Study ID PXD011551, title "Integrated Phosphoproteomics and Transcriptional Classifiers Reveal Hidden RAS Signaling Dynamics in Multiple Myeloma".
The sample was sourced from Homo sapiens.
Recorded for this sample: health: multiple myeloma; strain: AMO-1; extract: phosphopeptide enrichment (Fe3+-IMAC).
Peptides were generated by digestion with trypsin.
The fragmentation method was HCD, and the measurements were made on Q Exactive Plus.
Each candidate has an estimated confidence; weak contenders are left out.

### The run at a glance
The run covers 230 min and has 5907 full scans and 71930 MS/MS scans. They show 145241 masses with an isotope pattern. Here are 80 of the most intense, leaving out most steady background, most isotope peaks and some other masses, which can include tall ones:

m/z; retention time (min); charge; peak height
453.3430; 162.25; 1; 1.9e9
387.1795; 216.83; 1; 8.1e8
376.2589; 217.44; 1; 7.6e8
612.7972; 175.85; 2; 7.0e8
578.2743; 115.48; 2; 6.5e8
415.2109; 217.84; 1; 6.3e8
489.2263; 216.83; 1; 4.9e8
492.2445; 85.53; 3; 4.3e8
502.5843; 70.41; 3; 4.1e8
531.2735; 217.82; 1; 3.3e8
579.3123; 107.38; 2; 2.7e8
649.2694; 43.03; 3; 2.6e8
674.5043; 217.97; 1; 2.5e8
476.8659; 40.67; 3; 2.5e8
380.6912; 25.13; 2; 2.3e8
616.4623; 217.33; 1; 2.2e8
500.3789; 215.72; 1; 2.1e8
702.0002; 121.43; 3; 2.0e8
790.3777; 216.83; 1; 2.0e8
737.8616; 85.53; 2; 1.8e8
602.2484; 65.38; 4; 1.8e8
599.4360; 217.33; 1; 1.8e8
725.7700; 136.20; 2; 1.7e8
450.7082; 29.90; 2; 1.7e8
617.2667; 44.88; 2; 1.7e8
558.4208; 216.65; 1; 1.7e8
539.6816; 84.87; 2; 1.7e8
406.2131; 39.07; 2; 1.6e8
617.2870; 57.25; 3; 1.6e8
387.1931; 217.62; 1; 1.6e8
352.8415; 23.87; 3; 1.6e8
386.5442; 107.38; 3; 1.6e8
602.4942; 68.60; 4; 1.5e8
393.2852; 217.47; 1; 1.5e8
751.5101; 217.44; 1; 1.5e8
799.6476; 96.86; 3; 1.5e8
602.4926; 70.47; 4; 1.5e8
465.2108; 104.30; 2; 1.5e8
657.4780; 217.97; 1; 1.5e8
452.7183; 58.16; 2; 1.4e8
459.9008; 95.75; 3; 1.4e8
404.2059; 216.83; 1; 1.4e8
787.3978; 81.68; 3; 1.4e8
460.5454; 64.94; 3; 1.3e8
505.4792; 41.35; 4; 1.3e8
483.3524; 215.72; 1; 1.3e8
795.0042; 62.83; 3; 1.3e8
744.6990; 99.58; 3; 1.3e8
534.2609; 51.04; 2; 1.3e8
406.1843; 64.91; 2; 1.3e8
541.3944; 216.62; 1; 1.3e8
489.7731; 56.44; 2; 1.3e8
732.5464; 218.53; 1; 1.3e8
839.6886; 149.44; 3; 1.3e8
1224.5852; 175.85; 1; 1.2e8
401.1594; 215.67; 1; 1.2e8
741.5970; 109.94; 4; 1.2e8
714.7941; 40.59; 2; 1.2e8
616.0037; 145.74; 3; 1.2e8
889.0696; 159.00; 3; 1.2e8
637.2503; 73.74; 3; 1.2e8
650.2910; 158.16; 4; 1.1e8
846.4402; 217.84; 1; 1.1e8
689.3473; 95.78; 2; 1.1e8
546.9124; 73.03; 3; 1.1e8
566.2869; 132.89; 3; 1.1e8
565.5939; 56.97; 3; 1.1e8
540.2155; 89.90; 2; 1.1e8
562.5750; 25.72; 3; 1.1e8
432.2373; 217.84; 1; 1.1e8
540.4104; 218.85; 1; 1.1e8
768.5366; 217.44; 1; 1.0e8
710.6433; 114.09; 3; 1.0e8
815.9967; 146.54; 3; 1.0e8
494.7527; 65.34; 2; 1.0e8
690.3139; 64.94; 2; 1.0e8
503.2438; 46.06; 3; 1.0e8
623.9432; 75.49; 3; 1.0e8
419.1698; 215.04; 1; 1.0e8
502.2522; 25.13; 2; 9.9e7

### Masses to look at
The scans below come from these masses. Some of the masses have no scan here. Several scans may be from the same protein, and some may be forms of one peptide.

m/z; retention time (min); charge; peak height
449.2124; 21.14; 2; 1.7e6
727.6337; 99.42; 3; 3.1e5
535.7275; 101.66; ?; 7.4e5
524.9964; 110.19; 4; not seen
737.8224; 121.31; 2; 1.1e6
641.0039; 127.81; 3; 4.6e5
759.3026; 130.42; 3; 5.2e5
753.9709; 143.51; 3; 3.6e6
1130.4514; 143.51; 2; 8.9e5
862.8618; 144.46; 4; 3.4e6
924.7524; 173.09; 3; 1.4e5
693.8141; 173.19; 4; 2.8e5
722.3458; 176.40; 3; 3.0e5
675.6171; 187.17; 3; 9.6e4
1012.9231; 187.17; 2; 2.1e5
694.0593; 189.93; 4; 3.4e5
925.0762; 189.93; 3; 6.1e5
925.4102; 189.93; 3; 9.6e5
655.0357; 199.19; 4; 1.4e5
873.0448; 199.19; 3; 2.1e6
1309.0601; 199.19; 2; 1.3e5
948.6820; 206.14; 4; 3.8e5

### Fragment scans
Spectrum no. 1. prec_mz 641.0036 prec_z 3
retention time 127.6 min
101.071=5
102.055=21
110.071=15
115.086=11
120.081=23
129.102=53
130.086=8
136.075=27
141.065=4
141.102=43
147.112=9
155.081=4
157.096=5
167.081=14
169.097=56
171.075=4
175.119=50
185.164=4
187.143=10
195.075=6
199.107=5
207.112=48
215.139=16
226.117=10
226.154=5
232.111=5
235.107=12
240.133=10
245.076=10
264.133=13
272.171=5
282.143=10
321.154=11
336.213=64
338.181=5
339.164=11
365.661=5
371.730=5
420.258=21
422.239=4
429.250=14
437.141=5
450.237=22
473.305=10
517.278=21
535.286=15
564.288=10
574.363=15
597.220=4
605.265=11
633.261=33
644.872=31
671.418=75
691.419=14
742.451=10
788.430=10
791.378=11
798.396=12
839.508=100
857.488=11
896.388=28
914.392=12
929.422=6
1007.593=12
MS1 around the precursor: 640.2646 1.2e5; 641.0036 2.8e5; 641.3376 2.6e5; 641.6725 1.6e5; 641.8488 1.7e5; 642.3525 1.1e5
Proposed peptide: APST[Phospho]PVPPSPAPAPGLTKR
Assignment confidence: 0.55
Next best: APS[Phospho]TPVPPSPAPAPGLTKR (prob. 0.40)
Positional isomers that this scan does not fully resolve.
Source protein: Microspherule protein 1 (MCRS1, Q96EZ8)
Marked peaks (first sequence): 141.10 [a2], 155.08 [int. PG], 169.10 [b2], 175.12 [y1], 187.14 [int. LT-CO], 215.14 [int. LT], 226.12 [int. APG], 240.13 [int. APA], 264.13 [int. PPS-H2O], 282.14 [int. PPS], 336.21 [y6++], 339.16 [b4-H3PO4], 371.73 [y7++], 420.26 [y8++], 437.14 [b4], 450.24 [int. PPSPA], 535.29 [b6-H3PO4], 574.36 [y5], 605.27 [a6], 633.26 [b6], 644.87 [y13++], 671.42 [y6], 742.45 [y7], 839.51 [y8], 896.39 [b9-H2O], 914.39 [b9], 1007.59 [y10]

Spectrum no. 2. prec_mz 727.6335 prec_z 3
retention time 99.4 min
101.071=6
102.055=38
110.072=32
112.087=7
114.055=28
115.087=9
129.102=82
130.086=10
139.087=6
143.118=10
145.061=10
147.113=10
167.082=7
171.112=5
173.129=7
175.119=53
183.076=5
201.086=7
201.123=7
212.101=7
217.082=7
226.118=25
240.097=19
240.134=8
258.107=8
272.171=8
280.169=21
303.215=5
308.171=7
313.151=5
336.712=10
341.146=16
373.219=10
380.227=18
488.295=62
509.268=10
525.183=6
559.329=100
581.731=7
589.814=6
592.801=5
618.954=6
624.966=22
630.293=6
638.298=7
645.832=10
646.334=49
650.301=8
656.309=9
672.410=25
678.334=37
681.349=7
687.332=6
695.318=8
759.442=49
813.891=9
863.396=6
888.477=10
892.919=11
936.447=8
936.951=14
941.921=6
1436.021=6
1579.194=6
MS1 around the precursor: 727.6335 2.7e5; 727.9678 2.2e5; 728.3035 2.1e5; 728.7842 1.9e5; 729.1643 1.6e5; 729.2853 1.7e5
Proposed peptide: [Acetyl]-ASGT[Phospho]ASRS[Phospho]EDEESLAGQKR
Assignment confidence: 0.35
Next best: [Acetyl]-ASGT[Phospho]AS[Phospho]RSEDEESLAGQKR (prob. 0.35); [Acetyl]-ASGTAS[Phospho]RS[Phospho]EDEESLAGQKR (prob. 0.25)
Positional isomers that this scan does not fully resolve.
Source protein: Microspherule protein 1 (MCRS1, Q96EZ8)
Marked peaks (first sequence): 101.07 [imm. Q], 102.06 [imm. E], 112.09 [imm. R-NH3], 114.06 [b1], 145.06 [int. SG], 173.13 [int. SL-CO], 175.12 [y1], 183.08 [b2-H2O], 201.09 [b2], 201.12 [int. SL], 217.08 [int. ES], 240.10 [b3-H2O], 258.11 [b3], 280.17 [y5++], 303.22 [y2], 336.71 [y6++], 341.15 [b4-H3PO4], 380.23 [y7++], 488.30 [y4], 509.27 [y9++], 559.33 [y5], 672.41 [y6], 759.44 [y7], 888.48 [y8], 941.92 [y17-H3PO4++]

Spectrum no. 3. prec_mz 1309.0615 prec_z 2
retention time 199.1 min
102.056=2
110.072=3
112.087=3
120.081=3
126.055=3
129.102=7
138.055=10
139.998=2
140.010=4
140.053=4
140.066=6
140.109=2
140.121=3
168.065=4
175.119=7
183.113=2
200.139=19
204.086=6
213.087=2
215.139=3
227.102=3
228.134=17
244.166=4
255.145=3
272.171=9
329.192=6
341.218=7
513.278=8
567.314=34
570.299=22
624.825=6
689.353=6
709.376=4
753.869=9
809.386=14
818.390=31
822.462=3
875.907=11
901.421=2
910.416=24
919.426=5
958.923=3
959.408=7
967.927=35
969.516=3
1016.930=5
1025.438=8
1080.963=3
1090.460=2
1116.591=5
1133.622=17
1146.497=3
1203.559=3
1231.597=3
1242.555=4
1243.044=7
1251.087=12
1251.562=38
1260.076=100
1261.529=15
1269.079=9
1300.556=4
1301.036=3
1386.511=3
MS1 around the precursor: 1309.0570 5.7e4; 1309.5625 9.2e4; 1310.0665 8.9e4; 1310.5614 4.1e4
Proposed peptide: NLLEDDS[Phospho]DEEEDFFLRGPSGPR
Assignment confidence: 0.99
Source protein: Vesicle-associated membrane protein 4 (VAMP4, O75379)
Marked peaks: 102.06 [imm. E], 112.09 [imm. R-NH3], 120.08 [imm. F], 175.12 [y1], 200.14 [a2], 228.13 [b2], 255.15 [y2-NH3], 272.17 [y2], 329.19 [y3], 341.22 [b3], 513.28 [y5], 570.30 [y6], 624.83 [y11++], 689.35 [y12++], 709.38 [y7-NH3], 753.87 [y13++], 809.39 [y14-H2O++], 818.39 [y14++], 822.46 [y8-NH3], 875.91 [y15++], 910.42 [y16-H3PO4++], 959.41 [y16++], 967.93 [y17-H3PO4++], 1025.44 [y18-H3PO4++], 1116.59 [y10-NH3], 1133.62 [y10], 1146.50 [y20-H3PO4++], 1260.08 [p-H3PO4++], 1386.51 [b12-H3PO4]

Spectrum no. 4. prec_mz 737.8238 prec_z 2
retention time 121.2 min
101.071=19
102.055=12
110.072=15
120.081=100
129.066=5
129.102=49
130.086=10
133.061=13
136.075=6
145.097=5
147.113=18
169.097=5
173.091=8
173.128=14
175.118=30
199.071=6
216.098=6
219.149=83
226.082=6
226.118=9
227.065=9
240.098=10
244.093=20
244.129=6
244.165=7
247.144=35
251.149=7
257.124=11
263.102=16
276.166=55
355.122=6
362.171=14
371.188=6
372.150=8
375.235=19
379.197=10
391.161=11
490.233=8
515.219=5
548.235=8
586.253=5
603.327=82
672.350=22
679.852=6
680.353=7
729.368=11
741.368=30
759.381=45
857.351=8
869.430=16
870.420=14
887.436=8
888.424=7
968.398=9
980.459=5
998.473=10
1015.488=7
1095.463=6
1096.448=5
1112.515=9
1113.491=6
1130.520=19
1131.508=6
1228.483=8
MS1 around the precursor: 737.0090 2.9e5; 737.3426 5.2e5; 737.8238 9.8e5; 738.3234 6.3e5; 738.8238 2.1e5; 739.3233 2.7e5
Proposed peptide: VFDQQSS[Phospho]PMVTR
Assignment confidence: 0.98
Source protein: Phosphatidylinositol 3,4,5-trisphosphate 5-phosphatase 2 (INPPL1, O15357)
Marked peaks: 101.07 [imm. Q], 120.08 [imm. F], 175.12 [y1], 216.10 [int. QS], 219.15 [a2], 244.09 [int. DQ], 247.14 [b2], 257.12 [int. QQ], 263.10 [int. FD], 276.17 [y2], 362.17 [b3], 372.15 [int. DQQ], 375.24 [y3], 391.16 [int. FDQ], 490.23 [b4], 548.24 [y9-H2O++], 603.33 [y5], 672.35 [y6-H3PO4], 759.38 [y7-H3PO4], 857.35 [y7], 887.44 [y8-H3PO4], 968.40 [y8-NH3], 1015.49 [y9-H3PO4], 1095.46 [y9-H2O], 1096.45 [y9-NH3], 1130.52 [y10-H3PO4]

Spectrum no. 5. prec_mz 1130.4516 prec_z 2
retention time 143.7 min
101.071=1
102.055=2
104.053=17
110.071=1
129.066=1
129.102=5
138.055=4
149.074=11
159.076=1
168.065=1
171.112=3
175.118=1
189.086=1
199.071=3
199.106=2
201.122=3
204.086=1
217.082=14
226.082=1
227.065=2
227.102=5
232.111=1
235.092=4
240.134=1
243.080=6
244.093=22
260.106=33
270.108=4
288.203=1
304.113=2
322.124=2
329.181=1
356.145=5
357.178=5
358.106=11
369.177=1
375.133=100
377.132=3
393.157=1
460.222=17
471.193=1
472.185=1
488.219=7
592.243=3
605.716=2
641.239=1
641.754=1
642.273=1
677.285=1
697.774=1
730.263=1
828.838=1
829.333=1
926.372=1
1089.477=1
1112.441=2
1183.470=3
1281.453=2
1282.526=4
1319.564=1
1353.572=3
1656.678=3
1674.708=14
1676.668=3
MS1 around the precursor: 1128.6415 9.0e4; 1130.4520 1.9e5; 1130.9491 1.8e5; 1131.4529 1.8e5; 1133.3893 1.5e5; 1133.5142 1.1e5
Proposed peptide: MQDIPEETES[Phospho]RDGEAVASES
Assignment confidence: 0.75
Next best: MQDIPEET[Phospho]ESRDGEAVASES (prob. 0.05)
Positional isomers that this scan does not fully resolve.
Source protein: Rho guanine nucleotide exchange factor 2 (ARHGEF2, Q92974), if the peptide is right
Marked peaks (first sequence): 101.07 [imm. Q], 102.06 [imm. E], 104.05 [imm. M], 159.08 [int. AS], 171.11 [int. AV], 199.11 [int. PE-CO], 217.08 [y2-H2O], 227.10 [int. PE], 232.11 [a2], 235.09 [y2], 243.08 [b2-NH3], 244.09 [int. QD], 260.11 [b2], 304.11 [y3-H2O], 322.12 [y3], 329.18 [int. AVAS], 356.15 [int. PEE], 357.18 [int. QDI], 358.11 [b3-NH3], 375.13 [b3], 393.16 [y4], 460.22 [a4], 471.19 [b4-NH3], 488.22 [b4], 1089.48 [y11-H3PO4], 1319.56 [y13-H3PO4], 1674.71 [y16-H3PO4]

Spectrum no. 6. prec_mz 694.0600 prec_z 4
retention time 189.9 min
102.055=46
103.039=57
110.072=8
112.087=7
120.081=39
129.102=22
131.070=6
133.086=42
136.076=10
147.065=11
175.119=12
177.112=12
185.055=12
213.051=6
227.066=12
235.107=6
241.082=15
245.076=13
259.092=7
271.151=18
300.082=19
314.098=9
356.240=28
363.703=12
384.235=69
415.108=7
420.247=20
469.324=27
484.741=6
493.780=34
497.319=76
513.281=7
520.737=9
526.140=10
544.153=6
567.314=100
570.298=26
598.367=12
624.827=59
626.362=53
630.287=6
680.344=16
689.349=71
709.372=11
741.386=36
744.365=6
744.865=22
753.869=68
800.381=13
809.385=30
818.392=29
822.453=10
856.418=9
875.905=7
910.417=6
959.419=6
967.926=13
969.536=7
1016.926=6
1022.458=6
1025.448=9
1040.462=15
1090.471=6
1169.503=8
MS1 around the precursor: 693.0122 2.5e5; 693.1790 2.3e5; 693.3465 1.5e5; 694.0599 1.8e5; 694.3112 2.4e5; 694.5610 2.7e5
Relative to scan 3, this peptide measures about 156.10 Da heavier. The peaks in common include scan 3's y1, y5, y6, y11++, y12++, y13++, y14++ and y15++. Shifted by that mass: scan 3's b2 to 384.24 (b3 here), b3 to 497.32 (b4 here).
Proposed peptide: RNLLEDDS[Phospho]DEEEDFFLRGPSGPR
Assignment confidence: 0.99
Source protein: Vesicle-associated membrane protein 4 (VAMP4, O75379)
Marked peaks: 102.06 [imm. E], 112.09 [imm. R-NH3], 120.08 [imm. F], 175.12 [y1], 227.07 [int. ED-H2O], 241.08 [int. EE-H2O], 245.08 [int. ED], 259.09 [int. EE], 271.15 [b2], 356.24 [a3], 363.70 [y7++], 384.24 [b3], 420.25 [y8++], 469.32 [a4], 493.78 [y9++], 497.32 [b4], 513.28 [y5], 520.74 [b9-H3PO4++], 567.31 [y10++], 570.30 [y6], 598.37 [a5], 624.83 [y11++], 626.36 [b5], 680.34 [y12-H2O++], 689.35 [y12++], 709.37 [y7-NH3], 741.39 [b6], 744.87 [y13-H2O++], 753.87 [y13++], 809.39 [y14-H2O++], 818.39 [y14++], 822.45 [y8-NH3], 856.42 [b7], 875.91 [y15++], 910.42 [y16-H3PO4++], 967.93 [y17-H3PO4++], 1016.93 [y17++], 1025.45 [y18-H3PO4++], 1040.46 [b9-H3PO4], 1169.50 [b10-H3PO4]

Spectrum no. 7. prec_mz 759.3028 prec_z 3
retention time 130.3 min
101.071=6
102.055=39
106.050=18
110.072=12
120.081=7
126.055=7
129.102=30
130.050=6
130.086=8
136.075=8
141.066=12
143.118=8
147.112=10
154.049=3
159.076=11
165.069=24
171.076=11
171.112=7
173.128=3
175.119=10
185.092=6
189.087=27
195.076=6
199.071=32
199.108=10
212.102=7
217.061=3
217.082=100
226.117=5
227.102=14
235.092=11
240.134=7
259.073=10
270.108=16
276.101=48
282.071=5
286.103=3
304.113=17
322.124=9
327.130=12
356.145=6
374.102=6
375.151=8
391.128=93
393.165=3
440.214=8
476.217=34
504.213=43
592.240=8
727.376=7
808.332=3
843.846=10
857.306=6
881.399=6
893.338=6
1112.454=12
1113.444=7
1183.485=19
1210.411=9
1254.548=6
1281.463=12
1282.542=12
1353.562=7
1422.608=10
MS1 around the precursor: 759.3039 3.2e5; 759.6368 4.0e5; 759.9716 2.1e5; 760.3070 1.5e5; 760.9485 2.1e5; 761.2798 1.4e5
Proposed peptide: M[Oxidation]QDIPEETES[Phospho]RDGEAVASES
Assignment confidence: 0.55
Next best: M[Oxidation]QDIPEET[Phospho]ESRDGEAVASES (prob. 0.30)
Positional isomers that this scan does not fully resolve.
Source protein: Rho guanine nucleotide exchange factor 2 (ARHGEF2, Q92974)
Marked peaks (first sequence): 101.07 [imm. Q], 102.06 [imm. E], 106.05 [y1], 141.07 [int. AS-H2O], 143.12 [int. AV-CO], 159.08 [int. AS], 171.11 [int. AV], 199.11 [int. PE-CO], 212.10 [b2-CH4SO], 217.08 [y2-H2O], 227.10 [int. PE], 235.09 [y2], 259.07 [b2-NH3], 276.10 [b2], 304.11 [y3-H2O], 322.12 [y3], 327.13 [b3-CH4SO], 356.15 [int. PEE], 374.10 [b3-NH3], 375.15 [y4-H2O], 391.13 [b3], 393.17 [y4], 440.21 [b4-CH4SO], 476.22 [a4], 504.21 [b4], 808.33 [b14-H3PO4++], 843.85 [b15-H3PO4++]

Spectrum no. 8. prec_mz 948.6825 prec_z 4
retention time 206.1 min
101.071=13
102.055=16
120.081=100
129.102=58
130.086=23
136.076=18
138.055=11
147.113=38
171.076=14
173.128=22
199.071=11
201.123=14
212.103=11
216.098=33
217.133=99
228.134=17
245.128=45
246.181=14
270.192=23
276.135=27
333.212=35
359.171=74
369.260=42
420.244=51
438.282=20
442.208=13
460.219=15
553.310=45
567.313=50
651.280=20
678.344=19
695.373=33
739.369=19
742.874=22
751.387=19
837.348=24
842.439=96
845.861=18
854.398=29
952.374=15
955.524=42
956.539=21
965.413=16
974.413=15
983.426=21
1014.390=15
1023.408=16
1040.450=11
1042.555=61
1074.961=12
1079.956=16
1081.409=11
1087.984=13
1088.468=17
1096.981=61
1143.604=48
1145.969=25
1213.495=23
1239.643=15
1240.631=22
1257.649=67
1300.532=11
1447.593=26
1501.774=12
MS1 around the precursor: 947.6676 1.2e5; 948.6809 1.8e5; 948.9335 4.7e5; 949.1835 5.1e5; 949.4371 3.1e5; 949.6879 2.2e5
Proposed peptide: RIVS[Phospho]DGEDEDDSFKDTSSINPFNTSLFQFSSVK
Assignment confidence: 0.99
Source protein: DNA excision repair protein ERCC-6-like (ERCC6L, Q2NKX8)
Marked peaks: 101.07 [imm. Q], 102.06 [imm. E], 120.08 [imm. F], 129.10 [y1-H2O], 130.09 [y1-NH3], 147.11 [y1], 173.13 [int. SI-CO], 201.12 [int. SI], 212.10 [int. NP], 216.10 [int. NT], 217.13 [int. PF-CO], 228.13 [int. IN], 245.13 [int. PF], 246.18 [y2], 270.19 [b2], 276.14 [int. FQ], 333.21 [y3], 359.17 [int. NPF], 369.26 [b3], 420.24 [y4], 438.28 [b4-H3PO4], 460.22 [int. PFNT], 553.31 [b5-H3PO4], 567.31 [y5], 651.28 [b5], 678.34 [y6-NH3], 695.37 [y6], 739.37 [b7-H3PO4], 742.87 [y13-NH3++], 751.39 [y13++], 837.35 [b7], 842.44 [y7], 845.86 [b15-H3PO4++], 854.40 [b8-H3PO4], 952.37 [b8], 955.52 [y8], 1023.41 [b18-H2O++], 1042.56 [y9], 1081.41 [b9], 1096.98 [b20-H3PO4++], 1143.60 [y10], 1145.97 [b20++], 1213.50 [b11-H3PO4], 1239.64 [y11-H2O], 1257.65 [y11], 1300.53 [b12-H3PO4], 1447.59 [b13-H3PO4], 1501.77 [y13]

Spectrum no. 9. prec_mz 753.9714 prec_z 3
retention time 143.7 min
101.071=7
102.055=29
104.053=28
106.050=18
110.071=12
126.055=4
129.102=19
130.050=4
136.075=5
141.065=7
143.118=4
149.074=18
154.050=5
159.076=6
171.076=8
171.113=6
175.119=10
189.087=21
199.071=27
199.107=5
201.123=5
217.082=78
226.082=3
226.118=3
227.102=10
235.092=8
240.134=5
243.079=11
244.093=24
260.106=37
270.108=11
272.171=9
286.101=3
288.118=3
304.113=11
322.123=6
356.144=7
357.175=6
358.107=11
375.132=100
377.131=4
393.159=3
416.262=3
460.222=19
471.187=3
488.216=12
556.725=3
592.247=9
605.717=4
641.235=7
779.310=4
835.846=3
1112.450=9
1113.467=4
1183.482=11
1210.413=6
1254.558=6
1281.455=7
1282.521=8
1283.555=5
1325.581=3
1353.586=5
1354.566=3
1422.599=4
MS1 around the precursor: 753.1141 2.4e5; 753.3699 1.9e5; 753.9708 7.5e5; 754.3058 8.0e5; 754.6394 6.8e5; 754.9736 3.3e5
Proposed peptide: MQDIPEETES[Phospho]RDGEAVASES
Assignment confidence: 0.55
Next best: MQDIPEET[Phospho]ESRDGEAVASES (prob. 0.30)
Positional isomers that this scan does not fully resolve.
Source protein: Rho guanine nucleotide exchange factor 2 (ARHGEF2, Q92974)
Marked peaks (first sequence): 101.07 [imm. Q], 102.06 [imm. E], 104.05 [imm. M], 106.05 [y1], 141.07 [int. AS-H2O], 143.12 [int. AV-CO], 159.08 [int. AS], 171.11 [int. AV], 199.11 [int. PE-CO], 217.08 [y2-H2O], 227.10 [int. PE], 235.09 [y2], 243.08 [b2-NH3], 244.09 [int. QD], 260.11 [b2], 270.11 [int. ASE-H2O], 288.12 [int. ASE], 304.11 [y3-H2O], 322.12 [y3], 356.14 [int. PEE], 357.18 [int. QDI], 358.11 [b3-NH3], 375.13 [b3], 393.16 [y4], 460.22 [a4], 471.19 [b4-NH3], 488.22 [b4], 835.85 [b15-H3PO4++]

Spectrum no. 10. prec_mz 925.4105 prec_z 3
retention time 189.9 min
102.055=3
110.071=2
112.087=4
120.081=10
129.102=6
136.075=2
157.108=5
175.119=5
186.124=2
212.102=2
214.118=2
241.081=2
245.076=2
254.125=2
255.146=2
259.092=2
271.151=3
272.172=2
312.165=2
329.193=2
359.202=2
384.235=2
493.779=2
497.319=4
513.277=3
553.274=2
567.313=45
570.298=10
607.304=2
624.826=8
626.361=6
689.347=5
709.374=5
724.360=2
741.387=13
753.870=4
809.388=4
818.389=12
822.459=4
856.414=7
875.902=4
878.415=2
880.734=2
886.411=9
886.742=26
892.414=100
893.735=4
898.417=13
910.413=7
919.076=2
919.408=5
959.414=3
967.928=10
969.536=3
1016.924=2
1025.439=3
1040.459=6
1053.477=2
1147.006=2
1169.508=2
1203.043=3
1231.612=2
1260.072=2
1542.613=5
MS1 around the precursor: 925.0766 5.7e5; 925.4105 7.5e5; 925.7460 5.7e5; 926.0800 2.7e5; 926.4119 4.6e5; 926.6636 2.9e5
Proposed peptide: RNLLEDDS[Phospho]DEEEDFFLRGPSGPR isolated at M+1
Assignment confidence: 0.99
Source protein: Vesicle-associated membrane protein 4 (VAMP4, O75379)
Marked peaks: 102.06 [imm. E], 112.09 [imm. R-NH3], 120.08 [imm. F], 157.11 [y1-H2O], 175.12 [y1], 241.08 [int. EE-H2O], 245.08 [int. ED], 254.13 [b2-NH3], 255.15 [y2-NH3], 259.09 [int. EE], 271.15 [b2], 272.17 [y2], 312.17 [y3-NH3], 329.19 [y3], 384.24 [b3], 493.78 [y9++], 497.32 [b4], 513.28 [y5], 553.27 [y6-NH3], 567.31 [y10++], 570.30 [y6], 624.83 [y11++], 626.36 [b5], 689.35 [y12++], 709.37 [y7-NH3], 724.36 [b6-NH3], 741.39 [b6], 753.87 [y13++], 809.39 [y14-H2O++], 818.39 [y14++], 822.46 [y8-NH3], 856.41 [b7], 875.90 [y15++], 892.41 [p-H3PO4+++], 910.41 [y16-H3PO4++], 919.08 [p-H2O+++], 919.41 [p-H2O+++ M+1], 967.93 [y17-H3PO4++], 1016.92 [y17++], 1025.44 [y18-H3PO4++], 1040.46 [b9-H3PO4], 1053.48 [b17-H3PO4++], 1169.51 [b10-H3PO4], 1203.04 [y21-H3PO4++], 1231.61 [y11-NH3], 1260.07 [y22-H3PO4++], 1542.61 [b13-H3PO4]

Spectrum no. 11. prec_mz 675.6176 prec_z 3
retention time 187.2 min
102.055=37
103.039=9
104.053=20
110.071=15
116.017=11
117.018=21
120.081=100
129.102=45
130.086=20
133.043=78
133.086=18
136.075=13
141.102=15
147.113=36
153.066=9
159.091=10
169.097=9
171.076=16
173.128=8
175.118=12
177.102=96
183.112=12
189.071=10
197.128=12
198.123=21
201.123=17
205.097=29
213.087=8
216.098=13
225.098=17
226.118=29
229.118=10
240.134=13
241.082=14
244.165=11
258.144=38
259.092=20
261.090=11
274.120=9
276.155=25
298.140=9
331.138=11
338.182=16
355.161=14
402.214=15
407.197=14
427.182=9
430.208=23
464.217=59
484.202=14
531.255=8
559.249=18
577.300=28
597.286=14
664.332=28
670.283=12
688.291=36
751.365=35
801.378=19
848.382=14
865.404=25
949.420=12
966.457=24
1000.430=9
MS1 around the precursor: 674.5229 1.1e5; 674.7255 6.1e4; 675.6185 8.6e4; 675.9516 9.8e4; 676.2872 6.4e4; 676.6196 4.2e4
Proposed peptide: GFGS[Phospho]VEELC[Carbamidomethyl]TNSSLGMEK
Assignment confidence: 0.99
Source protein: DNA excision repair protein ERCC-6-like (ERCC6L, Q2NKX8)
Marked peaks: 102.06 [imm. E], 104.05 [imm. M], 120.08 [imm. F], 129.10 [y1-H2O], 130.09 [y1-NH3], 133.04 [imm. C(cam)], 147.11 [y1], 173.13 [int. SL-CO], 177.10 [a2], 183.11 [int. SL-H2O], 189.07 [int. GM], 201.12 [int. SL], 205.10 [b2], 216.10 [int. TN], 229.12 [int. VE], 241.08 [int. EE-H2O], 258.14 [y2-H2O], 259.09 [int. EE], 261.09 [int. ME], 274.12 [int. LC[Carbamidomethyl]], 276.16 [y2], 331.14 [b4-H3PO4], 407.20 [y3], 430.21 [b5-H3PO4], 464.22 [y4], 559.25 [b6-H3PO4], 577.30 [y5], 664.33 [y6], 688.29 [b7-H3PO4], 751.37 [y7], 801.38 [b8-H3PO4], 848.38 [y8-NH3], 865.40 [y8], 949.42 [y9-NH3], 966.46 [y9]

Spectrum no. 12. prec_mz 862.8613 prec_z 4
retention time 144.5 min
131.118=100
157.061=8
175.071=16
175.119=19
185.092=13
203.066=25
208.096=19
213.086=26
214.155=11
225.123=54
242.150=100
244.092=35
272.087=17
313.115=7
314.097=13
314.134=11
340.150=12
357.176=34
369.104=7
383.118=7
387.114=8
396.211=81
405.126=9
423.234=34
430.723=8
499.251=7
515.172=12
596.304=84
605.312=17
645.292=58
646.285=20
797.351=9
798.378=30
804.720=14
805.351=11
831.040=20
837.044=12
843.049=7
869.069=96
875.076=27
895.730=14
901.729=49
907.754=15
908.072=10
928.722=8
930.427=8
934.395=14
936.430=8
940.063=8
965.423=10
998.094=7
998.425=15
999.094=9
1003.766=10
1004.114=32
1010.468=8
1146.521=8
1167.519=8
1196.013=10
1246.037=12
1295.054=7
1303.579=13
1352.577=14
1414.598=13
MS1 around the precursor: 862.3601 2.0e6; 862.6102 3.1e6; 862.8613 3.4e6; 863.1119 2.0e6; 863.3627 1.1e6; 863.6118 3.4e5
Proposed peptide: LQDSSDPDTGSEEEGSSRLS[Phospho]PPHS[Phospho]PRDFTR isolated at M+2
Assignment confidence: 0.30
Next best: LQDSSDPDTGS[Phospho]EEEGSSRLSPPHS[Phospho]PRDFTR isolated at M+2 (prob. 0.20); LQDSSDPDTGSEEEGS[Phospho]SRLSPPHS[Phospho]PRDFTR isolated at M+2 (prob. 0.10); LQDSSDPDT[Phospho]GSEEEGSSRLSPPHS[Phospho]PRDFTR isolated at M+2 (prob. 0.10)
Positional isomers that this scan does not fully resolve.
Source protein: Rho guanine nucleotide exchange factor 2 (ARHGEF2, Q92974), if the peptide is right
Marked peaks (first sequence): 157.06 [int. SS-H2O], 175.07 [int. SS], 175.12 [y1], 185.09 [int. DP-CO], 203.07 [int. DS], 213.09 [int. DP], 214.16 [a2], 225.12 [b2-NH3], 242.15 [b2], 244.09 [int. QD], 314.13 [int. PDT], 340.15 [b3-NH3], 357.18 [b3], 396.21 [y6++], 405.13 [int. DSSD], 423.23 [y3], 430.72 [y7-H3PO4++], 499.25 [y8-H3PO4++], 596.30 [y10-H3PO4++], 645.29 [y10++], 934.40 [y24+++], 1196.01 [b23-H3PO4++], 1295.05 [y22++], 1303.58 [y23-H3PO4++]

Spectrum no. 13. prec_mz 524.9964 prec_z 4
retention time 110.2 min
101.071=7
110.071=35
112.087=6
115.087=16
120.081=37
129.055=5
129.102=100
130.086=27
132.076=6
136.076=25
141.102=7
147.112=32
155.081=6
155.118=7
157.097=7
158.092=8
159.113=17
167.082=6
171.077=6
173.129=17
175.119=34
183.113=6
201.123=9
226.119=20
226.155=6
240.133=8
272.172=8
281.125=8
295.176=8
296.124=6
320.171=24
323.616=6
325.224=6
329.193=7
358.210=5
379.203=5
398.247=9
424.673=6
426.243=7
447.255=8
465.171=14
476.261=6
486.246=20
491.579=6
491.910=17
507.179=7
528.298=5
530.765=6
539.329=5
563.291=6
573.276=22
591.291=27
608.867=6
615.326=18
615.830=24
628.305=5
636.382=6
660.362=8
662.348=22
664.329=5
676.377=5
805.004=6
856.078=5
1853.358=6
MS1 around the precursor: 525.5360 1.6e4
Proposed peptide: not identified

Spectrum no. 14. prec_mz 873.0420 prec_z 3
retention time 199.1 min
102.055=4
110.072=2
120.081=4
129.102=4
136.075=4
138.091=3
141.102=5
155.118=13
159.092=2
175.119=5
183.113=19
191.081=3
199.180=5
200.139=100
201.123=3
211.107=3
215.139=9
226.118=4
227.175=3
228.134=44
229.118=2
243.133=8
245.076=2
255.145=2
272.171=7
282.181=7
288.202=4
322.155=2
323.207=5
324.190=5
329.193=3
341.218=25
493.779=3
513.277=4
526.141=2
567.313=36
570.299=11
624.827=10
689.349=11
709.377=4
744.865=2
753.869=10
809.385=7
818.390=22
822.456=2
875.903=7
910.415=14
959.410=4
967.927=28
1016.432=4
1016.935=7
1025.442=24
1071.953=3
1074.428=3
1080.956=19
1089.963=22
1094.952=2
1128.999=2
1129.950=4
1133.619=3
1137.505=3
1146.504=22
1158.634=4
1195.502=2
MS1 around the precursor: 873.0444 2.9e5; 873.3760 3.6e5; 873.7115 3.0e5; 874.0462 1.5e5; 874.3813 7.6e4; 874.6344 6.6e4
The same neutral mass as scan 3, at another charge and at about the same time. Recurring here: scan 3's y6, y10, y11++, y12++, y13++, y14++, y15++ and y16++.
Proposed peptide: NLLEDDS[Phospho]DEEEDFFLRGPSGPR
Assignment confidence: 0.99
Source protein: Vesicle-associated membrane protein 4 (VAMP4, O75379)
Marked peaks: 102.06 [imm. E], 120.08 [imm. F], 175.12 [y1], 199.18 [int. LL-CO], 200.14 [a2], 211.11 [b2-NH3], 215.14 [int. LE-CO], 227.18 [int. LL], 228.13 [b2], 243.13 [int. LE], 245.08 [int. ED], 255.15 [y2-NH3], 272.17 [y2], 323.21 [b3-H2O], 324.19 [b3-NH3], 329.19 [y3], 341.22 [b3], 493.78 [y9++], 513.28 [y5], 567.31 [y10++], 570.30 [y6], 624.83 [y11++], 689.35 [y12++], 709.38 [y7-NH3], 744.87 [y13-H2O++], 753.87 [y13++], 809.39 [y14-H2O++], 818.39 [y14++], 822.46 [y8-NH3], 875.90 [y15++], 910.42 [y16-H3PO4++], 959.41 [y16++], 967.93 [y17-H3PO4++], 1025.44 [y18-H3PO4++], 1074.43 [y18++], 1089.96 [y19-H3PO4++], 1129.95 [y19-H2O++], 1133.62 [y10], 1146.50 [y20-H3PO4++], 1195.50 [y20++]

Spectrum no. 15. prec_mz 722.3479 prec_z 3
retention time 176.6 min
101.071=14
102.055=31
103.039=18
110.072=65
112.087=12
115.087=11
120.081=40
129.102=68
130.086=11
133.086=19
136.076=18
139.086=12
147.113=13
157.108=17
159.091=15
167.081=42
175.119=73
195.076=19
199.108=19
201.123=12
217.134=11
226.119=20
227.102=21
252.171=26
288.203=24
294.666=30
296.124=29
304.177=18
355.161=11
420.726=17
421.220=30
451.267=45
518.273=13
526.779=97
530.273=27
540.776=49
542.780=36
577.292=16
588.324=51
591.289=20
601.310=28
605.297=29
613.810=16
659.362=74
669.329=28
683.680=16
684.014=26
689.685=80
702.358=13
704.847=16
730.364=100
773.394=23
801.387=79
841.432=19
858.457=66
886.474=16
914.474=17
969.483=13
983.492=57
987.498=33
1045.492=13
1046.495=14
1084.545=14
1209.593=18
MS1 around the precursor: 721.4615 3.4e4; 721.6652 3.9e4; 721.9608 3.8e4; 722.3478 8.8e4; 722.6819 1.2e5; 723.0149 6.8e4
Proposed peptide: RFPEAEALS[Phospho]PEQAAHYLR
Assignment confidence: 0.99
Source protein: DNA excision repair protein ERCC-6-like (ERCC6L, Q2NKX8)
Marked peaks: 101.07 [imm. Q], 102.06 [imm. E], 110.07 [imm. H], 112.09 [imm. R-NH3], 120.08 [imm. F], 136.08 [imm. Y], 157.11 [y1-H2O], 175.12 [y1], 199.11 [int. PE-CO], 227.10 [int. PE], 288.20 [y2], 294.67 [y4++], 304.18 [b2], 355.16 [int. PEQ], 421.22 [y7-NH3++], 451.27 [y3], 530.27 [b4], 540.78 [b10-H3PO4++], 542.78 [y9++], 577.29 [y10-H3PO4++], 588.32 [y4], 601.31 [b5], 605.30 [b11-H3PO4++], 659.36 [y5], 669.33 [b12-H3PO4++], 689.69 [p-H3PO4+++], 704.85 [b13-H3PO4++], 773.39 [a7], 801.39 [b7], 841.43 [y7-NH3], 858.46 [y7], 886.47 [a8], 914.47 [b8], 969.48 [y8-H2O], 983.49 [b9-H3PO4], 987.50 [y8], 1084.55 [y9], 1209.59 [b11-H3PO4]

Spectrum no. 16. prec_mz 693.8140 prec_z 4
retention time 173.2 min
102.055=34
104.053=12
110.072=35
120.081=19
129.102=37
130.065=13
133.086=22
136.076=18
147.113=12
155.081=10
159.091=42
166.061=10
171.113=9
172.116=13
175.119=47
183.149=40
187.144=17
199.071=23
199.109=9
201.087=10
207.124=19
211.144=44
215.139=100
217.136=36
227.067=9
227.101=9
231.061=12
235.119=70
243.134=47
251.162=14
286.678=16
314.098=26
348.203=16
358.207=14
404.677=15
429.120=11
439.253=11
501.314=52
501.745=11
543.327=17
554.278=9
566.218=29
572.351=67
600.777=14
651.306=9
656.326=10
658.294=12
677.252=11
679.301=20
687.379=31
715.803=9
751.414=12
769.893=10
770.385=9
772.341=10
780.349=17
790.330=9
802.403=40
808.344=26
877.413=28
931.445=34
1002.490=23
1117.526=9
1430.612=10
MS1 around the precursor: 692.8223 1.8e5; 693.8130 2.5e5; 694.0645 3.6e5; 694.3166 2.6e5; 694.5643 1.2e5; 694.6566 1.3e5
Proposed peptide: IEDSEPHIPLIDDT[Phospho]DAEDDAPTKR
Assignment confidence: 0.99
Source protein: Plasma membrane calcium-transporting ATPase 1 (ATP2B1, P20020)
Marked peaks: 102.06 [imm. E], 110.07 [imm. H], 171.11 [int. PT-CO], 175.12 [y1], 183.15 [int. IP-CO], 199.11 [int. PT], 201.09 [int. AE], 207.12 [int. PH-CO], 211.14 [int. IP], 215.14 [a2], 227.10 [int. EP], 231.06 [int. DD], 235.12 [int. PH], 243.13 [b2], 251.16 [y4++], 286.68 [y5++], 348.20 [int. PHI], 404.68 [b7++], 439.25 [int. PLID], 501.31 [y4], 501.75 [y9++], 554.28 [int. PLIDD], 572.35 [y5], 600.78 [y11-H3PO4++], 658.29 [y12-H3PO4++], 687.38 [y6], 715.80 [y13-H3PO4++], 772.34 [y14-H3PO4++], 780.35 [a7], 790.33 [b7-H2O], 802.40 [y7], 808.34 [b7], 877.41 [y16-H3PO4++], 931.45 [y8], 1002.49 [y9], 1430.61 [y13-H3PO4]

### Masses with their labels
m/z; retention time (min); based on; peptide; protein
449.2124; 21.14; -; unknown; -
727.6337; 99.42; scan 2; [Acetyl]-ASGT[Phospho]ASRS[Phospho]EDEESLAGQKR (site uncertain); MCRS1
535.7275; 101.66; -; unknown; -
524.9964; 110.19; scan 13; unknown; -
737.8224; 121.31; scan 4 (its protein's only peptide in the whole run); VFDQQSS[Phospho]PMVTR; INPPL1 (rests on one peptide)
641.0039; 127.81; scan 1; APST[Phospho]PVPPSPAPAPGLTKR (site uncertain); MCRS1
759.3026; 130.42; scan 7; M[Oxidation]QDIPEETES[Phospho]RDGEAVASES (site uncertain); ARHGEF2
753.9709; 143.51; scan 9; MQDIPEETES[Phospho]RDGEAVASES (site uncertain); ARHGEF2
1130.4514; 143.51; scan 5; MQDIPEETES[Phospho]RDGEAVASES (uncertain); ARHGEF2, if the peptide is right
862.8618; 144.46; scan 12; LQDSSDPDTGSEEEGSSRLS[Phospho]PPHS[Phospho]PRDFTR isolated at M+2 (only a guess); ARHGEF2, if the peptide is right
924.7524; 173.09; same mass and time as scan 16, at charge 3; IEDSEPHIPLIDDT[Phospho]DAEDDAPTKR; ATP2B1
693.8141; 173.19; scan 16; IEDSEPHIPLIDDT[Phospho]DAEDDAPTKR; ATP2B1
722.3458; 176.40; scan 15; RFPEAEALS[Phospho]PEQAAHYLR; ERCC6L
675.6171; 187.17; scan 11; GFGS[Phospho]VEELC[Carbamidomethyl]TNSSLGMEK; ERCC6L
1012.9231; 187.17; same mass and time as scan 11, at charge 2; GFGS[Phospho]VEELC[Carbamidomethyl]TNSSLGMEK; ERCC6L
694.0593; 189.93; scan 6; RNLLEDDS[Phospho]DEEEDFFLRGPSGPR; VAMP4
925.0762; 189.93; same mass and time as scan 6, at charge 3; RNLLEDDS[Phospho]DEEEDFFLRGPSGPR; VAMP4
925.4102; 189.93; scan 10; RNLLEDDS[Phospho]DEEEDFFLRGPSGPR isolated at M+1; VAMP4
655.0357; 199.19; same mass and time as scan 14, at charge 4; NLLEDDS[Phospho]DEEEDFFLRGPSGPR; VAMP4
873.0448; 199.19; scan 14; NLLEDDS[Phospho]DEEEDFFLRGPSGPR; VAMP4
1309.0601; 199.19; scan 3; NLLEDDS[Phospho]DEEEDFFLRGPSGPR; VAMP4
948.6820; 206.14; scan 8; RIVS[Phospho]DGEDEDDSFKDTSSINPFNTSLFQFSSVK; ERCC6L

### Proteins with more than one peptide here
- Scans 1 and 2: 2 peptides of Microspherule protein 1 (MCRS1, Q96EZ8). These scans cover residues 15-33 and 100-118 of its 462 residues.
- Scans 3, 6, 10 and 14: 2 peptides of Vesicle-associated membrane protein 4 (VAMP4, O75379). These scans cover residues 23-45 of its 141 residues.
- Scans 8, 11 and 15: 3 peptides of DNA excision repair protein ERCC-6-like (ERCC6L, Q2NKX8). These scans cover residues 6-23, 817-834 and 1025-1057 of its 1250 residues.